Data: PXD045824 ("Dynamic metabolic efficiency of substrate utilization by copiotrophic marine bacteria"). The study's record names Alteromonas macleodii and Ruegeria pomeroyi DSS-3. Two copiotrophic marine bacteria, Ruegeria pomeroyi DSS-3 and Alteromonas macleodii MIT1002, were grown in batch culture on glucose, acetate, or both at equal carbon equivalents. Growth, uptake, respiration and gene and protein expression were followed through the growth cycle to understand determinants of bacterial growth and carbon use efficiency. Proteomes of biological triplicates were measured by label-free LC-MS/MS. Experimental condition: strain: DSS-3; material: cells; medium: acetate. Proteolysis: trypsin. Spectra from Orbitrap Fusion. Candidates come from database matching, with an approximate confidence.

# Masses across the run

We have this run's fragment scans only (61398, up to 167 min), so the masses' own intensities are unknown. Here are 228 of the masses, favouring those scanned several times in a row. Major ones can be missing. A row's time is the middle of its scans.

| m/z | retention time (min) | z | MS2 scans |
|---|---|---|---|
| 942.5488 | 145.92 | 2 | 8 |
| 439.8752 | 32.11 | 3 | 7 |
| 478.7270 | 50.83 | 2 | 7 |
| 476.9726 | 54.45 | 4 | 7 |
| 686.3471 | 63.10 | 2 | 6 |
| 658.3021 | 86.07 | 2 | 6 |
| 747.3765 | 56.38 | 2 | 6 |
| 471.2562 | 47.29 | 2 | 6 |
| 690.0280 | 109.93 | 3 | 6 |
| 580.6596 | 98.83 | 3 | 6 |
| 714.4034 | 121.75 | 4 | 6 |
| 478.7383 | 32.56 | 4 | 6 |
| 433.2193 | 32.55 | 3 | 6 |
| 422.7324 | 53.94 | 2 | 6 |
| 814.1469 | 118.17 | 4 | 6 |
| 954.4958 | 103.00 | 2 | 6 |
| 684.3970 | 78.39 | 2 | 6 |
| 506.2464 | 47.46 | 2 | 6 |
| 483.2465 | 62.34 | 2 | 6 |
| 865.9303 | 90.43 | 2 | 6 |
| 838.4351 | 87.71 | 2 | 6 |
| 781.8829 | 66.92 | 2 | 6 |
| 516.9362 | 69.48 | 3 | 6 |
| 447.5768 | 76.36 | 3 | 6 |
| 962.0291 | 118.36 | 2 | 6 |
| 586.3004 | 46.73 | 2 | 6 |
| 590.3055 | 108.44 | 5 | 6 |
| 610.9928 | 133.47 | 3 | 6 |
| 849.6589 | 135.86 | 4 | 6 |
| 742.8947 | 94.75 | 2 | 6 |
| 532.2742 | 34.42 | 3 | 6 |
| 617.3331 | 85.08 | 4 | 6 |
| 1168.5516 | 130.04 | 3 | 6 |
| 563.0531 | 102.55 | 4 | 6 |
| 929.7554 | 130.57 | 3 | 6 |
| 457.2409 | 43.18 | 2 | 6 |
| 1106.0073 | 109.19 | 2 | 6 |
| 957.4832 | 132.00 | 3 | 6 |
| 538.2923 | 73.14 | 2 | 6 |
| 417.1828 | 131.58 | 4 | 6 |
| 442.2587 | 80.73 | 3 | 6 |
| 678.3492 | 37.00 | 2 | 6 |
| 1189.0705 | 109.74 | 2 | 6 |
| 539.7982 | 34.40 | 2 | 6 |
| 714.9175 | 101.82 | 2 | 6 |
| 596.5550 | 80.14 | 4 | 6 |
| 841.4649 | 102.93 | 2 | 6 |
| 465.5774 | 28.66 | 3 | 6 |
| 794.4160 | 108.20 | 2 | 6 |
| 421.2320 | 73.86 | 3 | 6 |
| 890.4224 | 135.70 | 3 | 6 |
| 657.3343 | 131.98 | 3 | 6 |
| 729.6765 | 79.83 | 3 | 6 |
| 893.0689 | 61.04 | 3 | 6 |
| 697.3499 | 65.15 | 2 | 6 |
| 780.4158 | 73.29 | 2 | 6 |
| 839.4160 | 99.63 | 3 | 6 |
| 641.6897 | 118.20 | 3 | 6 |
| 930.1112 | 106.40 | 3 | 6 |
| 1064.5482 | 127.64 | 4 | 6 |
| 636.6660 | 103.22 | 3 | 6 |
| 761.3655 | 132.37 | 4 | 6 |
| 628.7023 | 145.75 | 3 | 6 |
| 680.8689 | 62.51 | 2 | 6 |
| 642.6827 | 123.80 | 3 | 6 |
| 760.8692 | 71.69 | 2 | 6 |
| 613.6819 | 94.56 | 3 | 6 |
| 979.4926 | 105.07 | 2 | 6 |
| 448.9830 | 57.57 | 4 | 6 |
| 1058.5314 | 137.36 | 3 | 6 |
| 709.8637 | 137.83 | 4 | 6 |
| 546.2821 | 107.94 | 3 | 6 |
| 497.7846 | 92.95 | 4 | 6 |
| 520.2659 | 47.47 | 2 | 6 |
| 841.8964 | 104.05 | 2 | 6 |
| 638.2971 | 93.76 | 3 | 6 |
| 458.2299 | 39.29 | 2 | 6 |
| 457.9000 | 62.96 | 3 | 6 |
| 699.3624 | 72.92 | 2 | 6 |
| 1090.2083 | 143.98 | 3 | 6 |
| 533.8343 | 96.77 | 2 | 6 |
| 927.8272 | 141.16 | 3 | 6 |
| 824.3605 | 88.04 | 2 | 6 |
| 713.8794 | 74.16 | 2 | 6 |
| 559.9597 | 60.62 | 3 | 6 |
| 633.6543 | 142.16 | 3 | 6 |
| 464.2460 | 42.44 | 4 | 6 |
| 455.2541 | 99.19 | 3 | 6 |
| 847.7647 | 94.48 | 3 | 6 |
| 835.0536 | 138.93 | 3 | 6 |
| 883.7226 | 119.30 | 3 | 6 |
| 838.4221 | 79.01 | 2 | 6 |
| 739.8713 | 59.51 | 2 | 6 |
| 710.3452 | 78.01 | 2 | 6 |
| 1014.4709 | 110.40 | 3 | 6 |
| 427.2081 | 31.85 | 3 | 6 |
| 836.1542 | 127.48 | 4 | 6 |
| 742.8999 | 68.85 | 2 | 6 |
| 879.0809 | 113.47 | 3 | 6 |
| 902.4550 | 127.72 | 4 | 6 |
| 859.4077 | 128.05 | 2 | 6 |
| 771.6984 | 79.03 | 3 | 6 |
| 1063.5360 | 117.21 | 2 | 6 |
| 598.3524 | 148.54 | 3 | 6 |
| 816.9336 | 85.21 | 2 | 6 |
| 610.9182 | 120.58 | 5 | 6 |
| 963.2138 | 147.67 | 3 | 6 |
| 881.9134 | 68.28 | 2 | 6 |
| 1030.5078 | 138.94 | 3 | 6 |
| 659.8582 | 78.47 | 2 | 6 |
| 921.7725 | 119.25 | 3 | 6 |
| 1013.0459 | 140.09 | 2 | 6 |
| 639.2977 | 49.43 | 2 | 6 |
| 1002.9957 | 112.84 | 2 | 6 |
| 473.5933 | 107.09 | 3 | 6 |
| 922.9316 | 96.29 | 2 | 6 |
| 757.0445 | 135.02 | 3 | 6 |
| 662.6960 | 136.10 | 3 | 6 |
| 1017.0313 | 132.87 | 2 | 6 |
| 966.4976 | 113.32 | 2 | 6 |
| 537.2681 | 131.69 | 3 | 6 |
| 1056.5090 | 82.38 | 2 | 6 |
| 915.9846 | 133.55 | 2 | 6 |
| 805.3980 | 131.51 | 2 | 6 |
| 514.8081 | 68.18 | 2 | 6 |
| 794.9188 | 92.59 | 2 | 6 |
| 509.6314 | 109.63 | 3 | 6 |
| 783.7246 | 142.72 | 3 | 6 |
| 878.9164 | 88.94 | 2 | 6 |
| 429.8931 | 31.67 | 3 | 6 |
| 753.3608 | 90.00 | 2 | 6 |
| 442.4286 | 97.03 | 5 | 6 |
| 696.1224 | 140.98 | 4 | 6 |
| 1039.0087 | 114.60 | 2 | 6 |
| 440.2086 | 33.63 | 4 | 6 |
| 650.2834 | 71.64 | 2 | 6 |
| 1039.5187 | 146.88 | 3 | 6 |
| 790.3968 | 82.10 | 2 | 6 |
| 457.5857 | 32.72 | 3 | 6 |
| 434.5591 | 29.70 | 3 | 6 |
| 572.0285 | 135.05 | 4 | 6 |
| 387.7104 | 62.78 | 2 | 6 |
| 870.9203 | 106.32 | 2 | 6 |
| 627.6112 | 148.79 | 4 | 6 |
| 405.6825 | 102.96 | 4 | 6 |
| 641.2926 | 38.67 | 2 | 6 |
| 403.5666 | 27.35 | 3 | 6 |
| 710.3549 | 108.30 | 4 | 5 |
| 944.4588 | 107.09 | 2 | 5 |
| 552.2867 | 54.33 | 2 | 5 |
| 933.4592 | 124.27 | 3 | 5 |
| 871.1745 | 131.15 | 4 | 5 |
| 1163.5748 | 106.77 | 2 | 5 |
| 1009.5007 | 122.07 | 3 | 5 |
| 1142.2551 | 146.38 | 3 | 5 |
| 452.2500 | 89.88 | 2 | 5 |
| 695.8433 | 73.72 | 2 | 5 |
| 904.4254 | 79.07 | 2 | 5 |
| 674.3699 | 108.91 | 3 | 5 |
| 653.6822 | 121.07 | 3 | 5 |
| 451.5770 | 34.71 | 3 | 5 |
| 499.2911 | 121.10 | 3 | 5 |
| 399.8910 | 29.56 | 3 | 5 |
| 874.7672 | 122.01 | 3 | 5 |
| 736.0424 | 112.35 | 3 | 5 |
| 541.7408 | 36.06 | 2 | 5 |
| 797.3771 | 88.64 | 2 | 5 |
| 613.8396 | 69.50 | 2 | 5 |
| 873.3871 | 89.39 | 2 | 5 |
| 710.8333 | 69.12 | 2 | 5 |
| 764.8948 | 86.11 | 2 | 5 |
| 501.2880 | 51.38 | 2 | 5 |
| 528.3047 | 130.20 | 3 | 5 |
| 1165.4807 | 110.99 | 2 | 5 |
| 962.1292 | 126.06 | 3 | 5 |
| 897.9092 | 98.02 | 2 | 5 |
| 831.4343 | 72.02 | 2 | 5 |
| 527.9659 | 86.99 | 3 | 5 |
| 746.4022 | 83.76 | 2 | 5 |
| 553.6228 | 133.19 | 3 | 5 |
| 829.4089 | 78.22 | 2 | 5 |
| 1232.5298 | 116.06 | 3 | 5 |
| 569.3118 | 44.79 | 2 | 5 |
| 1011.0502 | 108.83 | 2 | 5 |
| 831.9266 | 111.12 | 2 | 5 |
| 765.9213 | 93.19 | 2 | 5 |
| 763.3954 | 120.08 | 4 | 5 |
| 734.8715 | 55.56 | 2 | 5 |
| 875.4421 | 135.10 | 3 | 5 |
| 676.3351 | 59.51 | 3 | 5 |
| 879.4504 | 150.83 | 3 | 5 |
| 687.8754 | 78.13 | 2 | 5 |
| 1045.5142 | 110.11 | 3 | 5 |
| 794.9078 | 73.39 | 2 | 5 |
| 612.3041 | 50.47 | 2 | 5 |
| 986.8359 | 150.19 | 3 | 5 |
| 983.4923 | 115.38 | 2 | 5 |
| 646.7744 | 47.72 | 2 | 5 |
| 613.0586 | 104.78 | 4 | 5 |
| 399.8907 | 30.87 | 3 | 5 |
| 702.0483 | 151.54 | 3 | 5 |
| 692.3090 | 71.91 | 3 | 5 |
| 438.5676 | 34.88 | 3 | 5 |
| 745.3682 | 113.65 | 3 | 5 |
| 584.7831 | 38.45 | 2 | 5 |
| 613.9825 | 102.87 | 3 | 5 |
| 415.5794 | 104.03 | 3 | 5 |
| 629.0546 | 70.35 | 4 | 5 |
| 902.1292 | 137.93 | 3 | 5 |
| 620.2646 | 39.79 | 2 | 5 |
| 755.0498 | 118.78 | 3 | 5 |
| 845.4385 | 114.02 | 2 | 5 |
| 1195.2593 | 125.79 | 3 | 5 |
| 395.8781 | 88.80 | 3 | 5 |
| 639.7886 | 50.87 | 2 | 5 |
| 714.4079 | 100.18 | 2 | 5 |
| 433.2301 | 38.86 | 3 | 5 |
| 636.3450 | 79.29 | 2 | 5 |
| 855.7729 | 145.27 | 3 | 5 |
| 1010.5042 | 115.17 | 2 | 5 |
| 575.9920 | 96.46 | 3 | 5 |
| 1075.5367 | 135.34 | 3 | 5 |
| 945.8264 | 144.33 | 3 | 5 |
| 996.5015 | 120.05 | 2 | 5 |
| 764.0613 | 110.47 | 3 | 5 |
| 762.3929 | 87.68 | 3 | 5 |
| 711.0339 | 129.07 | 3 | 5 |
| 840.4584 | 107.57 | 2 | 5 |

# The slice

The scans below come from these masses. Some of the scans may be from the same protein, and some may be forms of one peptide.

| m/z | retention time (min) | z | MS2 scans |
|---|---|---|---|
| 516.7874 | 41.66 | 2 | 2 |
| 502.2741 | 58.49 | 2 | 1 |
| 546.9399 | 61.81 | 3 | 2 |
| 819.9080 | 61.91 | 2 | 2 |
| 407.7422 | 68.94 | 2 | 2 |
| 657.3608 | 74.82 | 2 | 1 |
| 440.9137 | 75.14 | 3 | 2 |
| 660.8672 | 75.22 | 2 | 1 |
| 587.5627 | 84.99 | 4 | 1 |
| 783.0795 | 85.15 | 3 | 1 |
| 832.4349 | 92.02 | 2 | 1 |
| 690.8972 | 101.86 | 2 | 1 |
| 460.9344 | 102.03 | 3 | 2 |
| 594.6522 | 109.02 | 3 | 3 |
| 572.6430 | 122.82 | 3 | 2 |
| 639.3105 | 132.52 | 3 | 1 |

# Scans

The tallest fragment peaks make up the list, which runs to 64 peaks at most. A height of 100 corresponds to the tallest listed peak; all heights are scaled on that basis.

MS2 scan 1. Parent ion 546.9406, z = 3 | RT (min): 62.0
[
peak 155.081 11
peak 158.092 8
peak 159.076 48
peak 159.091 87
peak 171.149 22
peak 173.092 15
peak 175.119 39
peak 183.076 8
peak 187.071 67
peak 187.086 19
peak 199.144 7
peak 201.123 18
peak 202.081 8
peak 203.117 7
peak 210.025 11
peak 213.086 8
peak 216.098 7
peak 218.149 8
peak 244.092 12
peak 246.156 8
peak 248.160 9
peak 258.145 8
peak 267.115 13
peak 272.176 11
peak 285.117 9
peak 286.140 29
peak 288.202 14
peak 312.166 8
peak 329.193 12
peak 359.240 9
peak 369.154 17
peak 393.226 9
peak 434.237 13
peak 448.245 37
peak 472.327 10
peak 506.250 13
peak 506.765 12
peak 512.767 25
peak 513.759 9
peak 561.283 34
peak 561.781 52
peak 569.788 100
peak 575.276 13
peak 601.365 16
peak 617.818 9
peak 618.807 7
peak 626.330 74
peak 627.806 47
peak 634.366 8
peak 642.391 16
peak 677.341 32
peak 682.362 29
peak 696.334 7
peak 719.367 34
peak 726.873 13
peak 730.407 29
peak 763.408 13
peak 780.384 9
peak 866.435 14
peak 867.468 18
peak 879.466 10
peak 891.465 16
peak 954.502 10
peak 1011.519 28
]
Peak annotations: 158.09 is y1-17 | 159.08 is a2 | 175.12 is y1 | 187.07 is b2 | 246.16 is y2 | 258.15 is a3 | 286.14 is b3 | 359.24 is y3 | 434.24 is y7(2+) | 472.33 is y4 | 561.28 is y10-18(2+) | 561.78 is y10-17(2+) | 601.37 is y5 | 618.81 is y11-18(2+) | 627.81 is y11(2+) | 677.34 is y12(2+) | 726.87 is y13(2+) | 730.41 is y6 | 867.47 is y7 | 954.50 is y8 | 1011.52 is y9
Best candidate: GEVVDQGSHEELLAR (0.99)

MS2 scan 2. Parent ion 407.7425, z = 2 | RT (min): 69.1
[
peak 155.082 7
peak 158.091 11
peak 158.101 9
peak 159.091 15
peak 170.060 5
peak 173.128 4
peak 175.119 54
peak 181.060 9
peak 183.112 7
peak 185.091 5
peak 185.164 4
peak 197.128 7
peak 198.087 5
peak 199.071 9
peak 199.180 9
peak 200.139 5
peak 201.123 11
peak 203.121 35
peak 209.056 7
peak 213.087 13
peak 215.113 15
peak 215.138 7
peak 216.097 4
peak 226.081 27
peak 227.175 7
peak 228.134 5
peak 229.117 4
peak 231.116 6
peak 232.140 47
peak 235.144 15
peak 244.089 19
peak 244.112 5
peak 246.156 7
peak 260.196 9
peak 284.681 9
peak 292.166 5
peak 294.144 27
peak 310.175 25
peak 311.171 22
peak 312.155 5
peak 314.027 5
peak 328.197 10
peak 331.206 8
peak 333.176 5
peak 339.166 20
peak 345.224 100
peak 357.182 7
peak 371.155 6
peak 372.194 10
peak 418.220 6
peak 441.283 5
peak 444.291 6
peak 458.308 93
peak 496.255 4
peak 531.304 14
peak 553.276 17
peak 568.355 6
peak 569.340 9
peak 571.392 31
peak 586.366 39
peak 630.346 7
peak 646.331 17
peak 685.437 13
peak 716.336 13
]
Peak annotations: 158.09 is y1-17 | 175.12 is y1 | 199.18 is int. IL-28 | 200.14 is int. NI-28 | 215.11 is y2-17 | 216.10 is a2 | 226.08 is b2-18 | 227.18 is int. IL | 228.13 is int. NI | 232.14 is y2 | 328.20 is y3-17 | 339.17 is b3-18 | 345.22 is y3 | 441.28 is y4-17 | 458.31 is y4 | 571.39 is y5 | 685.44 is y6
Best candidate: ENILLGR (0.99)

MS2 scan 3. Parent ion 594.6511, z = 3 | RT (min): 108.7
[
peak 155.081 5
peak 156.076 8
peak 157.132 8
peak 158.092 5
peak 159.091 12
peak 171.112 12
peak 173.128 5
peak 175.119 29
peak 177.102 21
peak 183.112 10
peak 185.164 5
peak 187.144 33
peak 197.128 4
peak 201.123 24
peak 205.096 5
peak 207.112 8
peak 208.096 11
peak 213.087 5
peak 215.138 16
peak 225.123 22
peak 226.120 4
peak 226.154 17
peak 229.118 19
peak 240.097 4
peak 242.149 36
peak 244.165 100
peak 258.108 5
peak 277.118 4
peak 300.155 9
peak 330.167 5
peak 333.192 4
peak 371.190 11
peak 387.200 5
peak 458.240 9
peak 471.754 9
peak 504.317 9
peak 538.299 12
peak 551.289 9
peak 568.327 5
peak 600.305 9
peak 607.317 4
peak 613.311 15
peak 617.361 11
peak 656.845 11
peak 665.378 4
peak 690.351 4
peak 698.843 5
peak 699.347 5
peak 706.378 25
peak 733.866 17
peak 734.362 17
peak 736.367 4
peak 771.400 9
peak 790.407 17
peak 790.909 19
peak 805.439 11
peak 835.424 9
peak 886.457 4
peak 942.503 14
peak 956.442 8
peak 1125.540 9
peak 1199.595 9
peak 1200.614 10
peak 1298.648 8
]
Peak annotations: 225.12 is b2-17 | 226.15 is y2-18 | 242.15 is b2 | 244.17 is y2 | 258.11 is int. DAA | 300.16 is int. LDA | 371.19 is b3 | 471.75 is y8(2+) | 504.32 is y4 | 600.31 is y11(2+) | 656.85 is y12(2+) | 706.38 is y6 | 805.44 is y7 | 942.50 is y8 | 1199.60 is y11
Best candidate: LQEVLDAAHVSDFLPK (0.99)

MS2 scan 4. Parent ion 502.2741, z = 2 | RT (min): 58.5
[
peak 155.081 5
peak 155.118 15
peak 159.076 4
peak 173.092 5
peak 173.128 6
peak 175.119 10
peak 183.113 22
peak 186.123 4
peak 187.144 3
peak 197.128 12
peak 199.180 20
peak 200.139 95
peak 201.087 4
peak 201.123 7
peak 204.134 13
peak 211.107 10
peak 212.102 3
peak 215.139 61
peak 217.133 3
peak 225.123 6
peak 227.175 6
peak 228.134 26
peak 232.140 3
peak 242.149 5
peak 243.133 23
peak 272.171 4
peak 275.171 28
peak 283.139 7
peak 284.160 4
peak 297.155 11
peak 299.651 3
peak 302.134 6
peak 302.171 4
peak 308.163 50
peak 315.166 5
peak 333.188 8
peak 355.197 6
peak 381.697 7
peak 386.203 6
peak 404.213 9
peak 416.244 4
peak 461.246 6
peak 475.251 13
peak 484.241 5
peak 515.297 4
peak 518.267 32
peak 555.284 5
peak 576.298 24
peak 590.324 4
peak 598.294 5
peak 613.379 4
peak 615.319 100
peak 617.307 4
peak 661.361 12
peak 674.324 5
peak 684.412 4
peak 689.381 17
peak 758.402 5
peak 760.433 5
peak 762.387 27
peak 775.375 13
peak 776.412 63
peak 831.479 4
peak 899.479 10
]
Peak annotations: 186.12 is y2-18 | 200.14 is a2 | 204.13 is y2 | 211.11 is b2-17 | 228.13 is b2 | 275.17 is y3 | 284.16 is int. SLT-18 | 297.16 is b3-18 | 302.13 is int. TAE | 302.17 is int. SLT | 315.17 is b3 | 386.20 is y4-18 | 404.21 is y4 | 475.25 is y5 | 576.30 is y6 | 689.38 is y7 | 758.40 is y8-18 | 776.41 is y8
Best candidate: NLSLTAEAGK (0.99)
Further peaks fit a co-eluting peptide: EIFPGQTGR (2+), giving 175.12 is y1 | 232.14 is y2 | 243.13 is b2 | 333.19 is y3 | 461.25 is y4 | 518.27 is y5 | 615.32 is y6 | 762.39 is y7

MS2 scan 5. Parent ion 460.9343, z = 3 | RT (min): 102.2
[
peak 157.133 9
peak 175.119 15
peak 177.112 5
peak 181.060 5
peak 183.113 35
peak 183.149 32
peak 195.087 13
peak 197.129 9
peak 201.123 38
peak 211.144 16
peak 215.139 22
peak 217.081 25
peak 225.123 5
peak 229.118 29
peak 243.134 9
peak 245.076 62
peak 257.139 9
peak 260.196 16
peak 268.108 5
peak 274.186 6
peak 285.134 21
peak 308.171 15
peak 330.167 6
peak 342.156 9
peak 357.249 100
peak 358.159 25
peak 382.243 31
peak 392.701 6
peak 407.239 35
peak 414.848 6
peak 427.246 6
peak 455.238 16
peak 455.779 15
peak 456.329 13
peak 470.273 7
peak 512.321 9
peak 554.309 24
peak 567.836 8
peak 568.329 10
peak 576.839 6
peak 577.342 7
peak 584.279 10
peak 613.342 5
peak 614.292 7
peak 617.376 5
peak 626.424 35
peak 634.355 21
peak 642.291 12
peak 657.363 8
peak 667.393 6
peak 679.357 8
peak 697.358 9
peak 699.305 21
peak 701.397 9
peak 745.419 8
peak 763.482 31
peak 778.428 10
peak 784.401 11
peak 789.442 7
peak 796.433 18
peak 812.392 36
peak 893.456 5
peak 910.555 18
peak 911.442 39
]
Peak annotations: 183.15 is int. PI-28 | 195.09 is int. HG | 197.13 is int. VP | 201.12 is a2 | 211.14 is int. PI | 215.14 is int. EI-28 | 217.08 is int. DE-28 | 225.12 is int. EI-18 | 229.12 is b2 | 243.13 is int. EI | 245.08 is int. DE | 257.14 is int. FH-28 | 260.20 is y2 | 285.13 is int. FH | 308.17 is int. HGI | 330.17 is a3 | 342.16 is int. FHG | 357.25 is y3 | 358.16 is b3 | 382.24 is y7(2+) | 407.24 is int. HGIV | 455.24 is int. IFHG | 455.78 is y8(2+) | 512.32 is y9(2+) | 567.84 is y10-18(2+) | 568.33 is y10-17(2+) | 576.84 is y10(2+) | 577.34 is y10(2+) M+1 | 626.42 is y6 | 634.36 is y11(2+) | 763.48 is y7 | 784.40 is a7 | 812.39 is b7 | 910.56 is y8
Best candidate: LDEIFHGIVPIK (0.99)

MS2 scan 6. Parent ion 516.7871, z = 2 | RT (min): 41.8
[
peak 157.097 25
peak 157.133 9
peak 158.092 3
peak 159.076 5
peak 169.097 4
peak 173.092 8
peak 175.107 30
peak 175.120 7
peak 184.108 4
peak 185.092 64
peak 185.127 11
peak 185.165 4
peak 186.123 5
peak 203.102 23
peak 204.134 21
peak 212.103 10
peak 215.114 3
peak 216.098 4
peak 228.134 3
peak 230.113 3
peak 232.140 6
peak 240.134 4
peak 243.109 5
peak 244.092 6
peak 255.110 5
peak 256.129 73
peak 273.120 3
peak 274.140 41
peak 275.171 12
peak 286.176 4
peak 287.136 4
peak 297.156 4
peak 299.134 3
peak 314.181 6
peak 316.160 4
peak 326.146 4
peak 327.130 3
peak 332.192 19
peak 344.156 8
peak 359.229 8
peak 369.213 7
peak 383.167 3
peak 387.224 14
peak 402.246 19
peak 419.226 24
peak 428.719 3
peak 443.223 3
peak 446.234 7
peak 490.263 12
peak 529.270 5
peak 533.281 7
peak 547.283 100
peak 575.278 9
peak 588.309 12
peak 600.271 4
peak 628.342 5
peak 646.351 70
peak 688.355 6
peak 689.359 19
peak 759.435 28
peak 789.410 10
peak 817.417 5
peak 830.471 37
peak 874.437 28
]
Peak annotations: 157.13 is int. AL-28 | 159.08 is int. AS | 173.09 is int. TA | 175.11 is a2 | 185.09 is b2-18 | 185.13 is int. AL | 186.12 is y2-18 | 203.10 is b2 | 204.13 is y2 | 216.10 is int. GAS | 228.13 is int. VGA | 256.13 is b3-18 | 273.12 is int. GASG | 274.14 is b3 | 275.17 is y3 | 286.18 is int. TAL | 287.14 is int. ASGA | 314.18 is y4-18 | 332.19 is y4 | 359.23 is a4 | 369.21 is b4-18 | 387.22 is b4 | 419.23 is y5 | 490.26 is y6 | 529.27 is y7-18 | 547.28 is y7 | 628.34 is y8-18 | 646.35 is y8 | 759.44 is y9 | 830.47 is y10
Best candidate: TTALVGASGAGK (0.99)
Further peaks fit a co-eluting peptide: GVGGATADAVGR (2+), giving 157.10 is b2 | 175.12 is y1 | 232.14 is y2 | 402.25 is y4 | 443.22 is b6 | 588.31 is y6 | 689.36 is y7 | 817.42 is y9 | 874.44 is y10

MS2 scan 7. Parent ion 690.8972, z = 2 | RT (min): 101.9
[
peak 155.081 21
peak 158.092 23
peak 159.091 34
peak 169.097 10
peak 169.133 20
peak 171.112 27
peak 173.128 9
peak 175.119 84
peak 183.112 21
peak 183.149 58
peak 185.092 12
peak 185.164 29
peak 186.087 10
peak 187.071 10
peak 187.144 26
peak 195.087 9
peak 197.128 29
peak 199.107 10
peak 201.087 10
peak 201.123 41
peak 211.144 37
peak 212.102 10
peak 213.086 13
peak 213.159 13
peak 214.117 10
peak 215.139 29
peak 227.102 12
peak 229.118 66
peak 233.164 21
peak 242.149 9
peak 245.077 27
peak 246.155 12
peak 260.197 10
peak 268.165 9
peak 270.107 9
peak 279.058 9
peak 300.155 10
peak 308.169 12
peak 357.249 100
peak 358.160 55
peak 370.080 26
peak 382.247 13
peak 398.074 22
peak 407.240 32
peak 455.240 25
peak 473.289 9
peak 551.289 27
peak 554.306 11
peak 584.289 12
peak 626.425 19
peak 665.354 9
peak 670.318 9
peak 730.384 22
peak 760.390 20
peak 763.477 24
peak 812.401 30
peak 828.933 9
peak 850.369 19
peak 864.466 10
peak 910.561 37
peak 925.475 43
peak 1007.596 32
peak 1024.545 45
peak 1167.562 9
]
The same neutral mass as scan 5, at another charge and at about the same time. Shared peaks include scan 5's b2, b3, b7, y2, y3, y6, y7 and y7(2+).
Peak annotations: 201.12 is a2 | 229.12 is b2 | 260.20 is y2 | 308.17 is int. HGI | 357.25 is y3 | 358.16 is b3 | 382.25 is y7(2+) | 407.24 is int. HGIV | 455.24 is int. IFHG | 626.43 is y6 | 763.48 is y7 | 812.40 is b7 | 925.48 is b8 | 1024.55 is b9
Best candidate: LDEIFHGIVPIK (0.99)

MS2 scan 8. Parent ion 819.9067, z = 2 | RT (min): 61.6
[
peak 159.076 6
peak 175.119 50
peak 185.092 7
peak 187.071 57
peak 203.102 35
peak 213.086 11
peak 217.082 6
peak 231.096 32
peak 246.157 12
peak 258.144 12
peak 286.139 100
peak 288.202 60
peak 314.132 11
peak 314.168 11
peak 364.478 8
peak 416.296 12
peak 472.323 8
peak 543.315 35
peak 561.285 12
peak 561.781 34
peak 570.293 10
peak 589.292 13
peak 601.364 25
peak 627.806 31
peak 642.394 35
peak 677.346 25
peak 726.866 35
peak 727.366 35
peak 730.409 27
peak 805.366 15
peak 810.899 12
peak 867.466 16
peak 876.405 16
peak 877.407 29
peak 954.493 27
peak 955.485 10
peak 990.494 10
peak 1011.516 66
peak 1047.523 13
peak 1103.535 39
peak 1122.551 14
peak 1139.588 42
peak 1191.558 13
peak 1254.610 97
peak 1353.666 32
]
The same neutral mass as scan 1, in a different charge state and at about the same time. Shared peaks include scan 1's y5, y6, y7, y8, y9, y11(2+), y12(2+) and y13(2+).
Peak annotations: 159.08 is a2 | 175.12 is y1 | 187.07 is b2 | 246.16 is y2 | 258.14 is a3 | 286.14 is b3 | 314.17 is int. VVD | 472.32 is y4 | 561.29 is y10-18(2+) | 561.78 is y10-17(2+) | 570.29 is y10(2+) | 601.36 is y5 | 627.81 is y11(2+) | 677.35 is y12(2+) | 726.87 is y13(2+) | 727.37 is y13(2+) M+1 | 730.41 is y6 | 810.90 is precursor-18(2+) | 867.47 is y7 | 954.49 is y8 | 1011.52 is y9 | 1122.55 is y10-17 | 1139.59 is y10 | 1254.61 is y11 | 1353.67 is y12
Best candidate: GEVVDQGSHEELLAR (0.99)
Further peaks fit a co-eluting peptide: TETDSGGLASEGEDIR (2+), giving 231.10 is b2 | 288.20 is y2 | 589.29 is y5 | 805.37 is y7 | 876.41 is y8 | 1103.54 is y11

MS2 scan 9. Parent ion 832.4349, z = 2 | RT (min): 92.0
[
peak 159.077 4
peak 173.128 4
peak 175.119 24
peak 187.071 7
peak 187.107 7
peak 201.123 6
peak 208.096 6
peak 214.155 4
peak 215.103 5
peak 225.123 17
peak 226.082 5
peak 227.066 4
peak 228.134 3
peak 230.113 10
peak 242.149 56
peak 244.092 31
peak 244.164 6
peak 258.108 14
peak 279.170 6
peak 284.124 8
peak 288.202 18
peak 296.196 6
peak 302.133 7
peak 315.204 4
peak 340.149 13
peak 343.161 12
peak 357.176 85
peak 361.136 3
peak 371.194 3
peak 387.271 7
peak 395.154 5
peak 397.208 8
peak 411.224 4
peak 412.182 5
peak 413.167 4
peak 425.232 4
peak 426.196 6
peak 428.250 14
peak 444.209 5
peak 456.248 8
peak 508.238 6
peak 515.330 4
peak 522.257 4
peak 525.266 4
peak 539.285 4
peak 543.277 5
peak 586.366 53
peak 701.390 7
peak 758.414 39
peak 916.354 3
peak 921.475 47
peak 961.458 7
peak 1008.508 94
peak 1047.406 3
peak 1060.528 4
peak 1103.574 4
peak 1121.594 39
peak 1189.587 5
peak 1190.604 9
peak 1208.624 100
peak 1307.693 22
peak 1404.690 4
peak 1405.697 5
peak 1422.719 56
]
Peak annotations: 159.08 is int. DA-28 | 173.13 is int. SL-28 | 175.12 is y1 | 187.07 is int. DA | 187.11 is int. VS | 201.12 is int. SL | 214.16 is a2 | 215.10 is int. DV | 225.12 is b2-17 | 228.13 is int. QV | 242.15 is b2 | 244.09 is int. QD | 284.12 is int. DVS-18 | 288.20 is y2 | 302.13 is int. DVS | 340.15 is b3-17 | 343.16 is int. QDV | 357.18 is b3 | 371.19 is y7-17(2+) | 387.27 is y3 | 428.25 is a4 | 456.25 is b4 | 515.33 is y4 | 525.27 is b5-18 | 543.28 is b5 | 586.37 is y5 | 701.39 is y6 | 758.41 is y7 | 921.48 is y8 | 1008.51 is y9 | 1103.57 is y10-18 | 1121.59 is y10 | 1190.60 is y11-18 | 1208.62 is y11 | 1307.69 is y12 | 1405.70 is y13-17 | 1422.72 is y13
Best candidate: LQDVSLSYGDAQVLR (0.99)

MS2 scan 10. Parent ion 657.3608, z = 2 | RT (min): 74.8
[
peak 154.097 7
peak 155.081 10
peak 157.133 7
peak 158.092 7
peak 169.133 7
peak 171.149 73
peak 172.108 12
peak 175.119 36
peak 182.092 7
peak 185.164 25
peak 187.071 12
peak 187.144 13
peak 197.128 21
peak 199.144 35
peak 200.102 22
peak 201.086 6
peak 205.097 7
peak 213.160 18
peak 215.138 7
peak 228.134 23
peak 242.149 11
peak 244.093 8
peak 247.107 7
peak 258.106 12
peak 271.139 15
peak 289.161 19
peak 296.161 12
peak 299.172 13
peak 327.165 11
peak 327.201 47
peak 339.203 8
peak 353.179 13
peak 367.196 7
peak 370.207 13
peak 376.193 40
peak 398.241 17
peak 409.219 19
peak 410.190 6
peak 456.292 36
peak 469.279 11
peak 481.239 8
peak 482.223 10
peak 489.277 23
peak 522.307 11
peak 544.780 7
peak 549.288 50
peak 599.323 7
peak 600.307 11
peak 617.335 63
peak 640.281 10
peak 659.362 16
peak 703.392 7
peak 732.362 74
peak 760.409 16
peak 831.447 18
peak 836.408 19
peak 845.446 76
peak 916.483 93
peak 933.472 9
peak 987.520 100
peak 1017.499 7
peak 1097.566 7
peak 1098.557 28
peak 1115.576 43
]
Peak annotations: 158.09 is y1-17 | 171.15 is a2 | 172.11 is int. QA-28 | 175.12 is y1 | 199.14 is b2 | 200.10 is int. QA | 228.13 is int. VQ | 242.15 is int. QL | 244.09 is int. DQ | 271.14 is int. QAA | 289.16 is y3 | 299.17 is int. VQA | 327.20 is b3 | 370.21 is int. VQAA | 376.19 is y4 | 398.24 is b4 | 469.28 is b5 | 489.28 is y5 | 549.29 is y11-18(2+) | 599.32 is y6-18 | 600.31 is y6-17 | 617.34 is y6 | 732.36 is y7 | 845.45 is y8 | 916.48 is y9 | 987.52 is y10 | 1097.57 is y11-18 | 1098.56 is y11-17 | 1115.58 is y11
Best candidate: VVQAALDQLSGGR (0.99)

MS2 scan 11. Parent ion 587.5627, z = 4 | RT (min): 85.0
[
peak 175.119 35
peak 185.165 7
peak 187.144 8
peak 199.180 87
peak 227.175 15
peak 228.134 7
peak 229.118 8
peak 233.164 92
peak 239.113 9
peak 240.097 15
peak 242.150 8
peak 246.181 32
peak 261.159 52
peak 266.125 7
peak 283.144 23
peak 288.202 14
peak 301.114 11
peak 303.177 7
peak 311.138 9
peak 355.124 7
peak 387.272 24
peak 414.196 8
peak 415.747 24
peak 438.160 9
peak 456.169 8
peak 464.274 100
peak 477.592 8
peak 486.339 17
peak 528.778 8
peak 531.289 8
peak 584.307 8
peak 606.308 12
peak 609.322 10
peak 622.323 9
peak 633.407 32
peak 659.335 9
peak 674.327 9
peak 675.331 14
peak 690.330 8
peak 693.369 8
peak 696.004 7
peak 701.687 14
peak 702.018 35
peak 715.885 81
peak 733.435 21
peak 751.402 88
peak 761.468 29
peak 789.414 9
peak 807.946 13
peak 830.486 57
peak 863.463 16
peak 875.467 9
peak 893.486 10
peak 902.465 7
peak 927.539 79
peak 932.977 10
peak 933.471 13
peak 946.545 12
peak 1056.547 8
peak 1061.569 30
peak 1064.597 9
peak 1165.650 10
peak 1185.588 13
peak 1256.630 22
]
Peak annotations: 175.12 is y1 | 199.18 is a2 | 227.18 is b2 | 233.16 is int. FL-28 | 239.11 is int. TH | 242.15 is int. IQ | 261.16 is int. FL | 266.13 is int. HQ | 303.18 is y2 | 415.75 is y7(2+) | 464.27 is y8(2+) | 477.59 is y12(3+) | 622.32 is y16(3+) | 715.89 is y12(2+) | 733.44 is y6 | 789.41 is y13(2+) | 830.49 is y7 | 875.47 is y15(2+) | 927.54 is y8 | 932.98 is y16(2+) | 933.47 is y16(2+) M+1 | 1064.60 is y9 | 1165.65 is y10
Best candidate: LIQQDTAFHQTHPPGFLIQR (0.99)

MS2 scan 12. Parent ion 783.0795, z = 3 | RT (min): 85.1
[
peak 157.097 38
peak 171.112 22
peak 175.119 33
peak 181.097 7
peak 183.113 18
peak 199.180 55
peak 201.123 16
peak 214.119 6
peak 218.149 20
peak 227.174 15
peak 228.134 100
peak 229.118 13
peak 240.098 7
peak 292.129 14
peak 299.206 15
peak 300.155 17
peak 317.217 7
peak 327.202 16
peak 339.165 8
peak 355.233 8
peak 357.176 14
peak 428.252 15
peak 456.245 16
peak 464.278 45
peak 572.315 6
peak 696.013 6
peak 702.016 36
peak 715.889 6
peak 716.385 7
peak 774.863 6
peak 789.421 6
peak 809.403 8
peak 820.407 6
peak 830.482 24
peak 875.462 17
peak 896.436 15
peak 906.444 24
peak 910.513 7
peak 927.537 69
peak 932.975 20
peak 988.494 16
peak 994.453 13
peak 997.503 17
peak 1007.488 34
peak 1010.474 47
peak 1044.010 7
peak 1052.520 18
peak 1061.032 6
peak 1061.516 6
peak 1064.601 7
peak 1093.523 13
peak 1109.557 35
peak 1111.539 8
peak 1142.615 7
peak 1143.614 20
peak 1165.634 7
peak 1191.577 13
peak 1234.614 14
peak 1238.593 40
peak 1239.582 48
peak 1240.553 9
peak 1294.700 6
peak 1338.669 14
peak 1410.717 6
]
Same neutral mass as scan 11, in a different charge state and at about the same time. The peaks in common include that scan's y8, y8(2+), y9, y10, y12(2+), y13(2+), y15(2+) and y16(2+).
Peak annotations: 175.12 is y1 | 199.18 is a2 | 227.17 is b2 | 355.23 is b3 | 464.28 is y8(2+) | 715.89 is y12(2+) | 716.39 is y12(2+) M+1 | 789.42 is y13(2+) | 830.48 is y7 | 875.46 is y15(2+) | 910.51 is y8-17 | 927.54 is y8 | 932.98 is y16(2+) | 988.49 is y17-17(2+) | 1052.52 is y18-17(2+) | 1061.03 is y18(2+) | 1064.60 is y9 | 1165.63 is y10
Best candidate: LIQQDTAFHQTHPPGFLIQR (0.99)

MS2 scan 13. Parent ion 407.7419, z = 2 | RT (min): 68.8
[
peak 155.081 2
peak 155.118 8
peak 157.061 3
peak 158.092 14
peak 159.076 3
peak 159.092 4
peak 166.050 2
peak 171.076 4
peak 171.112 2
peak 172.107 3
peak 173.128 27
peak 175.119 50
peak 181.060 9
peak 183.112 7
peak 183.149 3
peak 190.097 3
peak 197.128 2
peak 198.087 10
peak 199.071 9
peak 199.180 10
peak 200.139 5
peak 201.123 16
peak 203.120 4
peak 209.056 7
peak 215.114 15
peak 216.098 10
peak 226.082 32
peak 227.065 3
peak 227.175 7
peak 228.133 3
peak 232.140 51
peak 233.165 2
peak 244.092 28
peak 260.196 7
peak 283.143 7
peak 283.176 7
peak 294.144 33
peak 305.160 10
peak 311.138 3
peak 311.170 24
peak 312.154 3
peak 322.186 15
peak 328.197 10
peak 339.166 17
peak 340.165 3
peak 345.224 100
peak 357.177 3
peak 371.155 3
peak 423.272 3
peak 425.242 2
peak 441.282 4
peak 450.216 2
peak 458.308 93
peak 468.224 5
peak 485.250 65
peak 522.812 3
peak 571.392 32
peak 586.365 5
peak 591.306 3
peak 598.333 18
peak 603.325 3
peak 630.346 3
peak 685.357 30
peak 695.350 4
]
Same precursor as scan 2 and at about the same time. The peaks in common include scan 2's y1, y2, y3, y4 and y5.
Peak annotations: 158.09 is y1-17 | 171.11 is int. LG | 175.12 is y1 | 199.18 is int. IL-28 | 200.14 is int. NI-28 | 215.11 is y2-17 | 216.10 is a2 | 226.08 is b2-18 | 227.07 is b2-17 | 227.18 is int. IL | 228.13 is int. NI | 232.14 is y2 | 244.09 is b2 | 328.20 is y3-17 | 339.17 is b3-18 | 345.22 is y3 | 357.18 is b3 | 441.28 is y4-17 | 458.31 is y4 | 571.39 is y5
Best candidate: ENILLGR (0.99)

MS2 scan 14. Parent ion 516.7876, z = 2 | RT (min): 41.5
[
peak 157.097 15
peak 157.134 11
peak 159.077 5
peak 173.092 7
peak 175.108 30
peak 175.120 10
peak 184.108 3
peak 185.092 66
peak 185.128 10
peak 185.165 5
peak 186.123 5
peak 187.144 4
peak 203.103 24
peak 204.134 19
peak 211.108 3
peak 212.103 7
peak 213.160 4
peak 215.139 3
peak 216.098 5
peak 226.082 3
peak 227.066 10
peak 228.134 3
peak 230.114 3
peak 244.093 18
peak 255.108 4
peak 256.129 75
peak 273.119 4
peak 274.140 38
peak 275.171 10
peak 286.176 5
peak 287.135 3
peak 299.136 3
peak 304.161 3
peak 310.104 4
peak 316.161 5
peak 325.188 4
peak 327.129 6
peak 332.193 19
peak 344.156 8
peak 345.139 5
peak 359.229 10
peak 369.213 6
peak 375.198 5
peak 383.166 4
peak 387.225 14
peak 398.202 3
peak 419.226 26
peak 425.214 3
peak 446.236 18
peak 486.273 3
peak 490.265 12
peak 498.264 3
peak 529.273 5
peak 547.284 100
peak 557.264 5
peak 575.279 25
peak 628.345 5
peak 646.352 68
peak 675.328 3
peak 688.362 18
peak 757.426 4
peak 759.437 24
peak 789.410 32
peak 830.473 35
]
The same precursor as scan 6 and at about the same time. Recurring here: scan 6's y3, y4, y5, y6, y7, y8, y9 and y10.
Peak annotations: 157.10 is int. VG | 157.13 is int. AL-28 | 159.08 is int. AS | 173.09 is int. TA | 175.11 is a2 | 185.09 is b2-18 | 185.13 is int. AL | 185.17 is int. LV-28 | 186.12 is y2-18 | 203.10 is b2 | 204.13 is y2 | 213.16 is int. LV | 216.10 is int. GAS | 228.13 is int. VGA | 256.13 is b3-18 | 273.12 is int. GASG | 274.14 is b3 | 275.17 is y3 | 286.18 is int. TAL | 287.14 is int. ASGA | 332.19 is y4 | 359.23 is a4 | 369.21 is b4-18 | 387.23 is b4 | 419.23 is y5 | 490.27 is y6 | 529.27 is y7-18 | 547.28 is y7 | 628.35 is y8-18 | 646.35 is y8 | 759.44 is y9 | 830.47 is y10
Best candidate: TTALVGASGAGK (0.99)

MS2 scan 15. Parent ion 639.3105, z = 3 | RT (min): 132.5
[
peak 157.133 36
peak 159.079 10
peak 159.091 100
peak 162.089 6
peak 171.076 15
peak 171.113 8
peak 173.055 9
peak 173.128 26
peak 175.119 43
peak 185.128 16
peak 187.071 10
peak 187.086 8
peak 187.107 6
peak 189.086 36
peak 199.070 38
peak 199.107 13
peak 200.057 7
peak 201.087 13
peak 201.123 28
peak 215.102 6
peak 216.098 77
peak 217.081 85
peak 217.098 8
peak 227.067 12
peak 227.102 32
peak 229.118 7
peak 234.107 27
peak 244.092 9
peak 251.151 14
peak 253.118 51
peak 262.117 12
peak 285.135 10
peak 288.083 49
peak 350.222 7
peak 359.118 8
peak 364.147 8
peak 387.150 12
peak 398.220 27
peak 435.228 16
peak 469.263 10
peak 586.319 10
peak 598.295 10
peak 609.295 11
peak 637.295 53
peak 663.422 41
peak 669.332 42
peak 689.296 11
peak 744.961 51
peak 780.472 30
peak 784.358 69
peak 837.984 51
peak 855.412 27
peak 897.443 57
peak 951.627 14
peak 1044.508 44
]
Peak annotations: none
Best candidate: unassigned
Several fragments fit a peptide of similar m/z: DGDVLHFLFNT (2+), giving 173.06 is b2 | 234.11 is y2 | 288.08 is b3 | 387.15 is b4 | 637.30 is b6 | 784.36 is b7 | 897.44 is b8 | 1044.51 is b9

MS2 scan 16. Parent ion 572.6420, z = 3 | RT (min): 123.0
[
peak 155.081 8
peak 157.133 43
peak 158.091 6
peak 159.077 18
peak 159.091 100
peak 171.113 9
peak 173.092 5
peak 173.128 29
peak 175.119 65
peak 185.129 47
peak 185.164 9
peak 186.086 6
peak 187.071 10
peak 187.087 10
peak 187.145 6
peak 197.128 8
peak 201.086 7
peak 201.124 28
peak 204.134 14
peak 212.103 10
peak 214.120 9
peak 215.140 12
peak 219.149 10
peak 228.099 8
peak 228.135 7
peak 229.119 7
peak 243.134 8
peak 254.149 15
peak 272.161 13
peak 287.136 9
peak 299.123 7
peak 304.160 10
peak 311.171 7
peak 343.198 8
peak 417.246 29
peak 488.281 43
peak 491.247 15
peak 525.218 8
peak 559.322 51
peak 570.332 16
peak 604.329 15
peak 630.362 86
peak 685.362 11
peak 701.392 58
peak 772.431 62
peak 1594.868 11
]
Peak annotations: 157.13 is a2 | 158.09 is y1-17 | 159.08 is int. AS | 159.09 is W immonium | 173.13 is int. SI-28 | 175.12 is y1 | 185.13 is b2 | 201.12 is int. SI | 214.12 is int. AAA | 215.14 is int. LE-28 | 243.13 is int. LE | 254.15 is b3-18 | 272.16 is b3 | 287.14 is y2-17 | 304.16 is y2 | 417.25 is y3 | 488.28 is y4 | 559.32 is y5 | 630.36 is y6 | 701.39 is y7 | 772.43 is y8
Best candidate: LASISGTWQAAAAALER (0.99)

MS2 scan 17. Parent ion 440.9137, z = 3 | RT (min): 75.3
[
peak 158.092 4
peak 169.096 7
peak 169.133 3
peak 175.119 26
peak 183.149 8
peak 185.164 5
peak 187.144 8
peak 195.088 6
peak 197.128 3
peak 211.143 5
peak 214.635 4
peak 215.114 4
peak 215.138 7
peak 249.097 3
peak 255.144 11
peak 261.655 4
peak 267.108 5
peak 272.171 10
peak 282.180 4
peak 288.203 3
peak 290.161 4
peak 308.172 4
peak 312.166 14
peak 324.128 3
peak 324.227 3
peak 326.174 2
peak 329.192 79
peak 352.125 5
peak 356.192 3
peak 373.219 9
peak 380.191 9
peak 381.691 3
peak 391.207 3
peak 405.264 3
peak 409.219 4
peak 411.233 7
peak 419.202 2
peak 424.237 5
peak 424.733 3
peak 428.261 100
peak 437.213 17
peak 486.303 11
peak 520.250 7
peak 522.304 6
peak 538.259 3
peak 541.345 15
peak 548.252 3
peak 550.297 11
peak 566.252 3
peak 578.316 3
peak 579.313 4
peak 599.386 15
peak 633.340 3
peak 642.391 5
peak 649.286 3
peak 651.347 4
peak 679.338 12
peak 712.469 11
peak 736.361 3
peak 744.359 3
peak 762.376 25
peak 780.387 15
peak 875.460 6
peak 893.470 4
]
Peak annotations: 158.09 is y1-17 | 175.12 is y1 | 195.09 is int. HG | 214.64 is y4(2+) | 215.14 is a2 | 249.10 is int. EH-18 | 255.14 is y2-17 | 267.11 is int. EH | 272.17 is y2 | 308.17 is int. HGL | 312.17 is y3-17 | 324.13 is int. EHG | 329.19 is y3 | 380.19 is b3 | 381.69 is b7-18(2+) | 409.22 is a4 | 411.23 is y4-17 | 419.20 is b4-18 | 428.26 is y4 | 437.21 is b4 | 522.30 is a5 | 541.35 is y5 | 550.30 is b5 | 642.39 is y6 | 651.35 is a6 | 679.34 is b6 | 762.38 is b7-18 | 780.39 is b7 | 875.46 is b8-18 | 893.47 is b8
Best candidate: LEHGLETLVGPR (0.99)
Further peaks fit a co-eluting peptide: APLLLPTR (2+), giving 169.10 is b2 | 282.18 is b3 | 373.22 is y3 | 486.30 is y4 | 599.39 is y5 | 712.47 is y6

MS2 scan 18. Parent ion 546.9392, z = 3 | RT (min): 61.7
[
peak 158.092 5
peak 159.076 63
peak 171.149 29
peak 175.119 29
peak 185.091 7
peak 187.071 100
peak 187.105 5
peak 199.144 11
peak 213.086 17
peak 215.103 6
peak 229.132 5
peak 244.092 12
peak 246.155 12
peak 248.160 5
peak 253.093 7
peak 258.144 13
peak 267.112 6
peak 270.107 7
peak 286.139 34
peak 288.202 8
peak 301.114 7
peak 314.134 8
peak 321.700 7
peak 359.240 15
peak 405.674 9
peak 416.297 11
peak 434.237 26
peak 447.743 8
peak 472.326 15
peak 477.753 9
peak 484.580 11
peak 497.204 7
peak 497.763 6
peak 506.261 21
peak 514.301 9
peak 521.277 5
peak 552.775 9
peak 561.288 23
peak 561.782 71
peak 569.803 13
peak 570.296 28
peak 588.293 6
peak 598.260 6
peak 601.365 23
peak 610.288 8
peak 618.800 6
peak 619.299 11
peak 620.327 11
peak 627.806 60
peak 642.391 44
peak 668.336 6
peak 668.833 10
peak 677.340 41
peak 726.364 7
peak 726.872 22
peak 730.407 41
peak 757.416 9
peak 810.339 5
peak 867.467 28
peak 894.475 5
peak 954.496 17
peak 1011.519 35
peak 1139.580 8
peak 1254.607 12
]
Same neutral mass as scan 8, at another charge and at about the same time. Recurring here: that scan's y8, y9, y10, y10(2+), y11, y11(2+), y12(2+) and y13(2+).
Peak annotations: 158.09 is y1-17 | 159.08 is a2 | 171.15 is int. VV-28 | 175.12 is y1 | 187.07 is b2 | 199.14 is int. VV | 215.10 is int. VD | 229.13 is y2-17 | 244.09 is int. DQ | 246.16 is y2 | 258.14 is a3 | 286.14 is b3 | 301.11 is int. DQG | 359.24 is y3 | 434.24 is y7(2+) | 472.33 is y4 | 477.75 is y8(2+) | 506.26 is y9(2+) | 561.29 is y10-18(2+) | 561.78 is y10-17(2+) | 570.30 is y10(2+) | 601.37 is y5 | 618.80 is y11-18(2+) | 627.81 is y11(2+) | 668.34 is y12-18(2+) | 668.83 is y12-17(2+) | 677.34 is y12(2+) | 726.87 is y13(2+) | 730.41 is y6 | 867.47 is y7 | 954.50 is y8 | 1011.52 is y9 | 1139.58 is y10 | 1254.61 is y11
Best candidate: GEVVDQGSHEELLAR (0.99)
Further peaks fit a co-eluting peptide: ADPDTPFHDPELRK (3+), giving 416.30 is y3 | 642.39 is y5 | 757.42 is y6 | 894.48 is y7

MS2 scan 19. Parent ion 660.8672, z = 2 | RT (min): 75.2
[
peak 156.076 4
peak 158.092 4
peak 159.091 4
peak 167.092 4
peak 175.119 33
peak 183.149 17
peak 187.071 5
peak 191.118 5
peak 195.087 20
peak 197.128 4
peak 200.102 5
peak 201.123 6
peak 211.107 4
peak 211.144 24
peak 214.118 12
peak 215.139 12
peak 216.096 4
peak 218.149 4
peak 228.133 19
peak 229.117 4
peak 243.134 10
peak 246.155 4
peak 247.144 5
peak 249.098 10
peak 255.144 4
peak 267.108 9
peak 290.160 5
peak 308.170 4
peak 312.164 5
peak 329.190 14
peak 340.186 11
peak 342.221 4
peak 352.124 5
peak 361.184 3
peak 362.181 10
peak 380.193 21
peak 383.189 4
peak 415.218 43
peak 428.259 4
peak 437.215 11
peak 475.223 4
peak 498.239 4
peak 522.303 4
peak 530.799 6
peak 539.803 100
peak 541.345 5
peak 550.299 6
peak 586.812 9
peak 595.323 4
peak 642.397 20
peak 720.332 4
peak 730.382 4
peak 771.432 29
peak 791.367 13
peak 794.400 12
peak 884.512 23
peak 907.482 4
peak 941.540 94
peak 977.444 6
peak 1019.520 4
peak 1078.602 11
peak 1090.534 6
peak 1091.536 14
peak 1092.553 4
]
The same neutral mass as scan 17, in a different charge state and at about the same time. Shared peaks include scan 17's b3, b4, b5, y1, y3, y4, y5 and y6.
Peak annotations: 158.09 is y1-17 | 167.09 is int. HG-28 | 175.12 is y1 | 195.09 is int. HG | 215.14 is a2 | 243.13 is b2 | 249.10 is int. EH-18 | 255.14 is y2-17 | 267.11 is int. EH | 308.17 is int. HGL | 312.16 is y3-17 | 329.19 is y3 | 362.18 is b3-18 | 380.19 is b3 | 428.26 is y4 | 437.22 is b4 | 522.30 is a5 | 530.80 is y10-18(2+) | 539.80 is y10(2+) | 541.35 is y5 | 550.30 is b5 | 595.32 is y11-18(2+) | 642.40 is y6 | 771.43 is y7 | 884.51 is y8 | 941.54 is y9 | 1078.60 is y10
Best candidate: LEHGLETLVGPR (0.99)

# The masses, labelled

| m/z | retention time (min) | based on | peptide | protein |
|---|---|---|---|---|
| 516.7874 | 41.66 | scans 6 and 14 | TTALVGASGAGK | Efflux ABC transporter, transmembrane ATP-binding protein (Q5LP22) |
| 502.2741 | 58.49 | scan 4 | NLSLTAEAGK | Efflux ABC transporter, transmembrane ATP-binding protein (Q5LP22) |
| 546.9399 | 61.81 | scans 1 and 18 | GEVVDQGSHEELLAR | Efflux ABC transporter, transmembrane ATP-binding protein (Q5LP22) |
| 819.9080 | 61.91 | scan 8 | GEVVDQGSHEELLAR | Efflux ABC transporter, transmembrane ATP-binding protein (Q5LP22) |
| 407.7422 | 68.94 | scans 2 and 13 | ENILLGR | Efflux ABC transporter, transmembrane ATP-binding protein (Q5LP22) |
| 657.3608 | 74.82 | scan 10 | VVQAALDQLSGGR | Efflux ABC transporter, transmembrane ATP-binding protein (Q5LP22) |
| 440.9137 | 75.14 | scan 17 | LEHGLETLVGPR | Efflux ABC transporter, transmembrane ATP-binding protein (Q5LP22) |
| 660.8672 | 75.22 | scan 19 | LEHGLETLVGPR | Efflux ABC transporter, transmembrane ATP-binding protein (Q5LP22) |
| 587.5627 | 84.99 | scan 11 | LIQQDTAFHQTHPPGFLIQR | Efflux ABC transporter, transmembrane ATP-binding protein (Q5LP22) |
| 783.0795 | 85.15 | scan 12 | LIQQDTAFHQTHPPGFLIQR | Efflux ABC transporter, transmembrane ATP-binding protein (Q5LP22) |
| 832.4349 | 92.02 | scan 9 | LQDVSLSYGDAQVLR | Efflux ABC transporter, transmembrane ATP-binding protein (Q5LP22) |
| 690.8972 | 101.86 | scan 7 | LDEIFHGIVPIK | Efflux ABC transporter, transmembrane ATP-binding protein (Q5LP22) |
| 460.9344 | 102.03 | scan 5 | LDEIFHGIVPIK | Efflux ABC transporter, transmembrane ATP-binding protein (Q5LP22) |
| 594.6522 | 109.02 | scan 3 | LQEVLDAAHVSDFLPK | Efflux ABC transporter, transmembrane ATP-binding protein (Q5LP22) |
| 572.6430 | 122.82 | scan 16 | LASISGTWQAAAAALER | Efflux ABC transporter, transmembrane ATP-binding protein (Q5LP22) |
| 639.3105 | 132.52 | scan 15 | unknown | - |

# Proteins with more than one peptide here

- Scans 1, 2, 3, 4, 5, 6, 7, 8, 9, 10, 11, 12, 13, 14, 16, 17, 18 and 19: 11 peptides of Efflux ABC transporter, transmembrane ATP-binding protein (SPO3030, Q5LP22). These scans cover residues 146-165, 245-256, 339-355, 384-420, 473-479, 487-514, 555-567 and 591-605 of its 656 residues.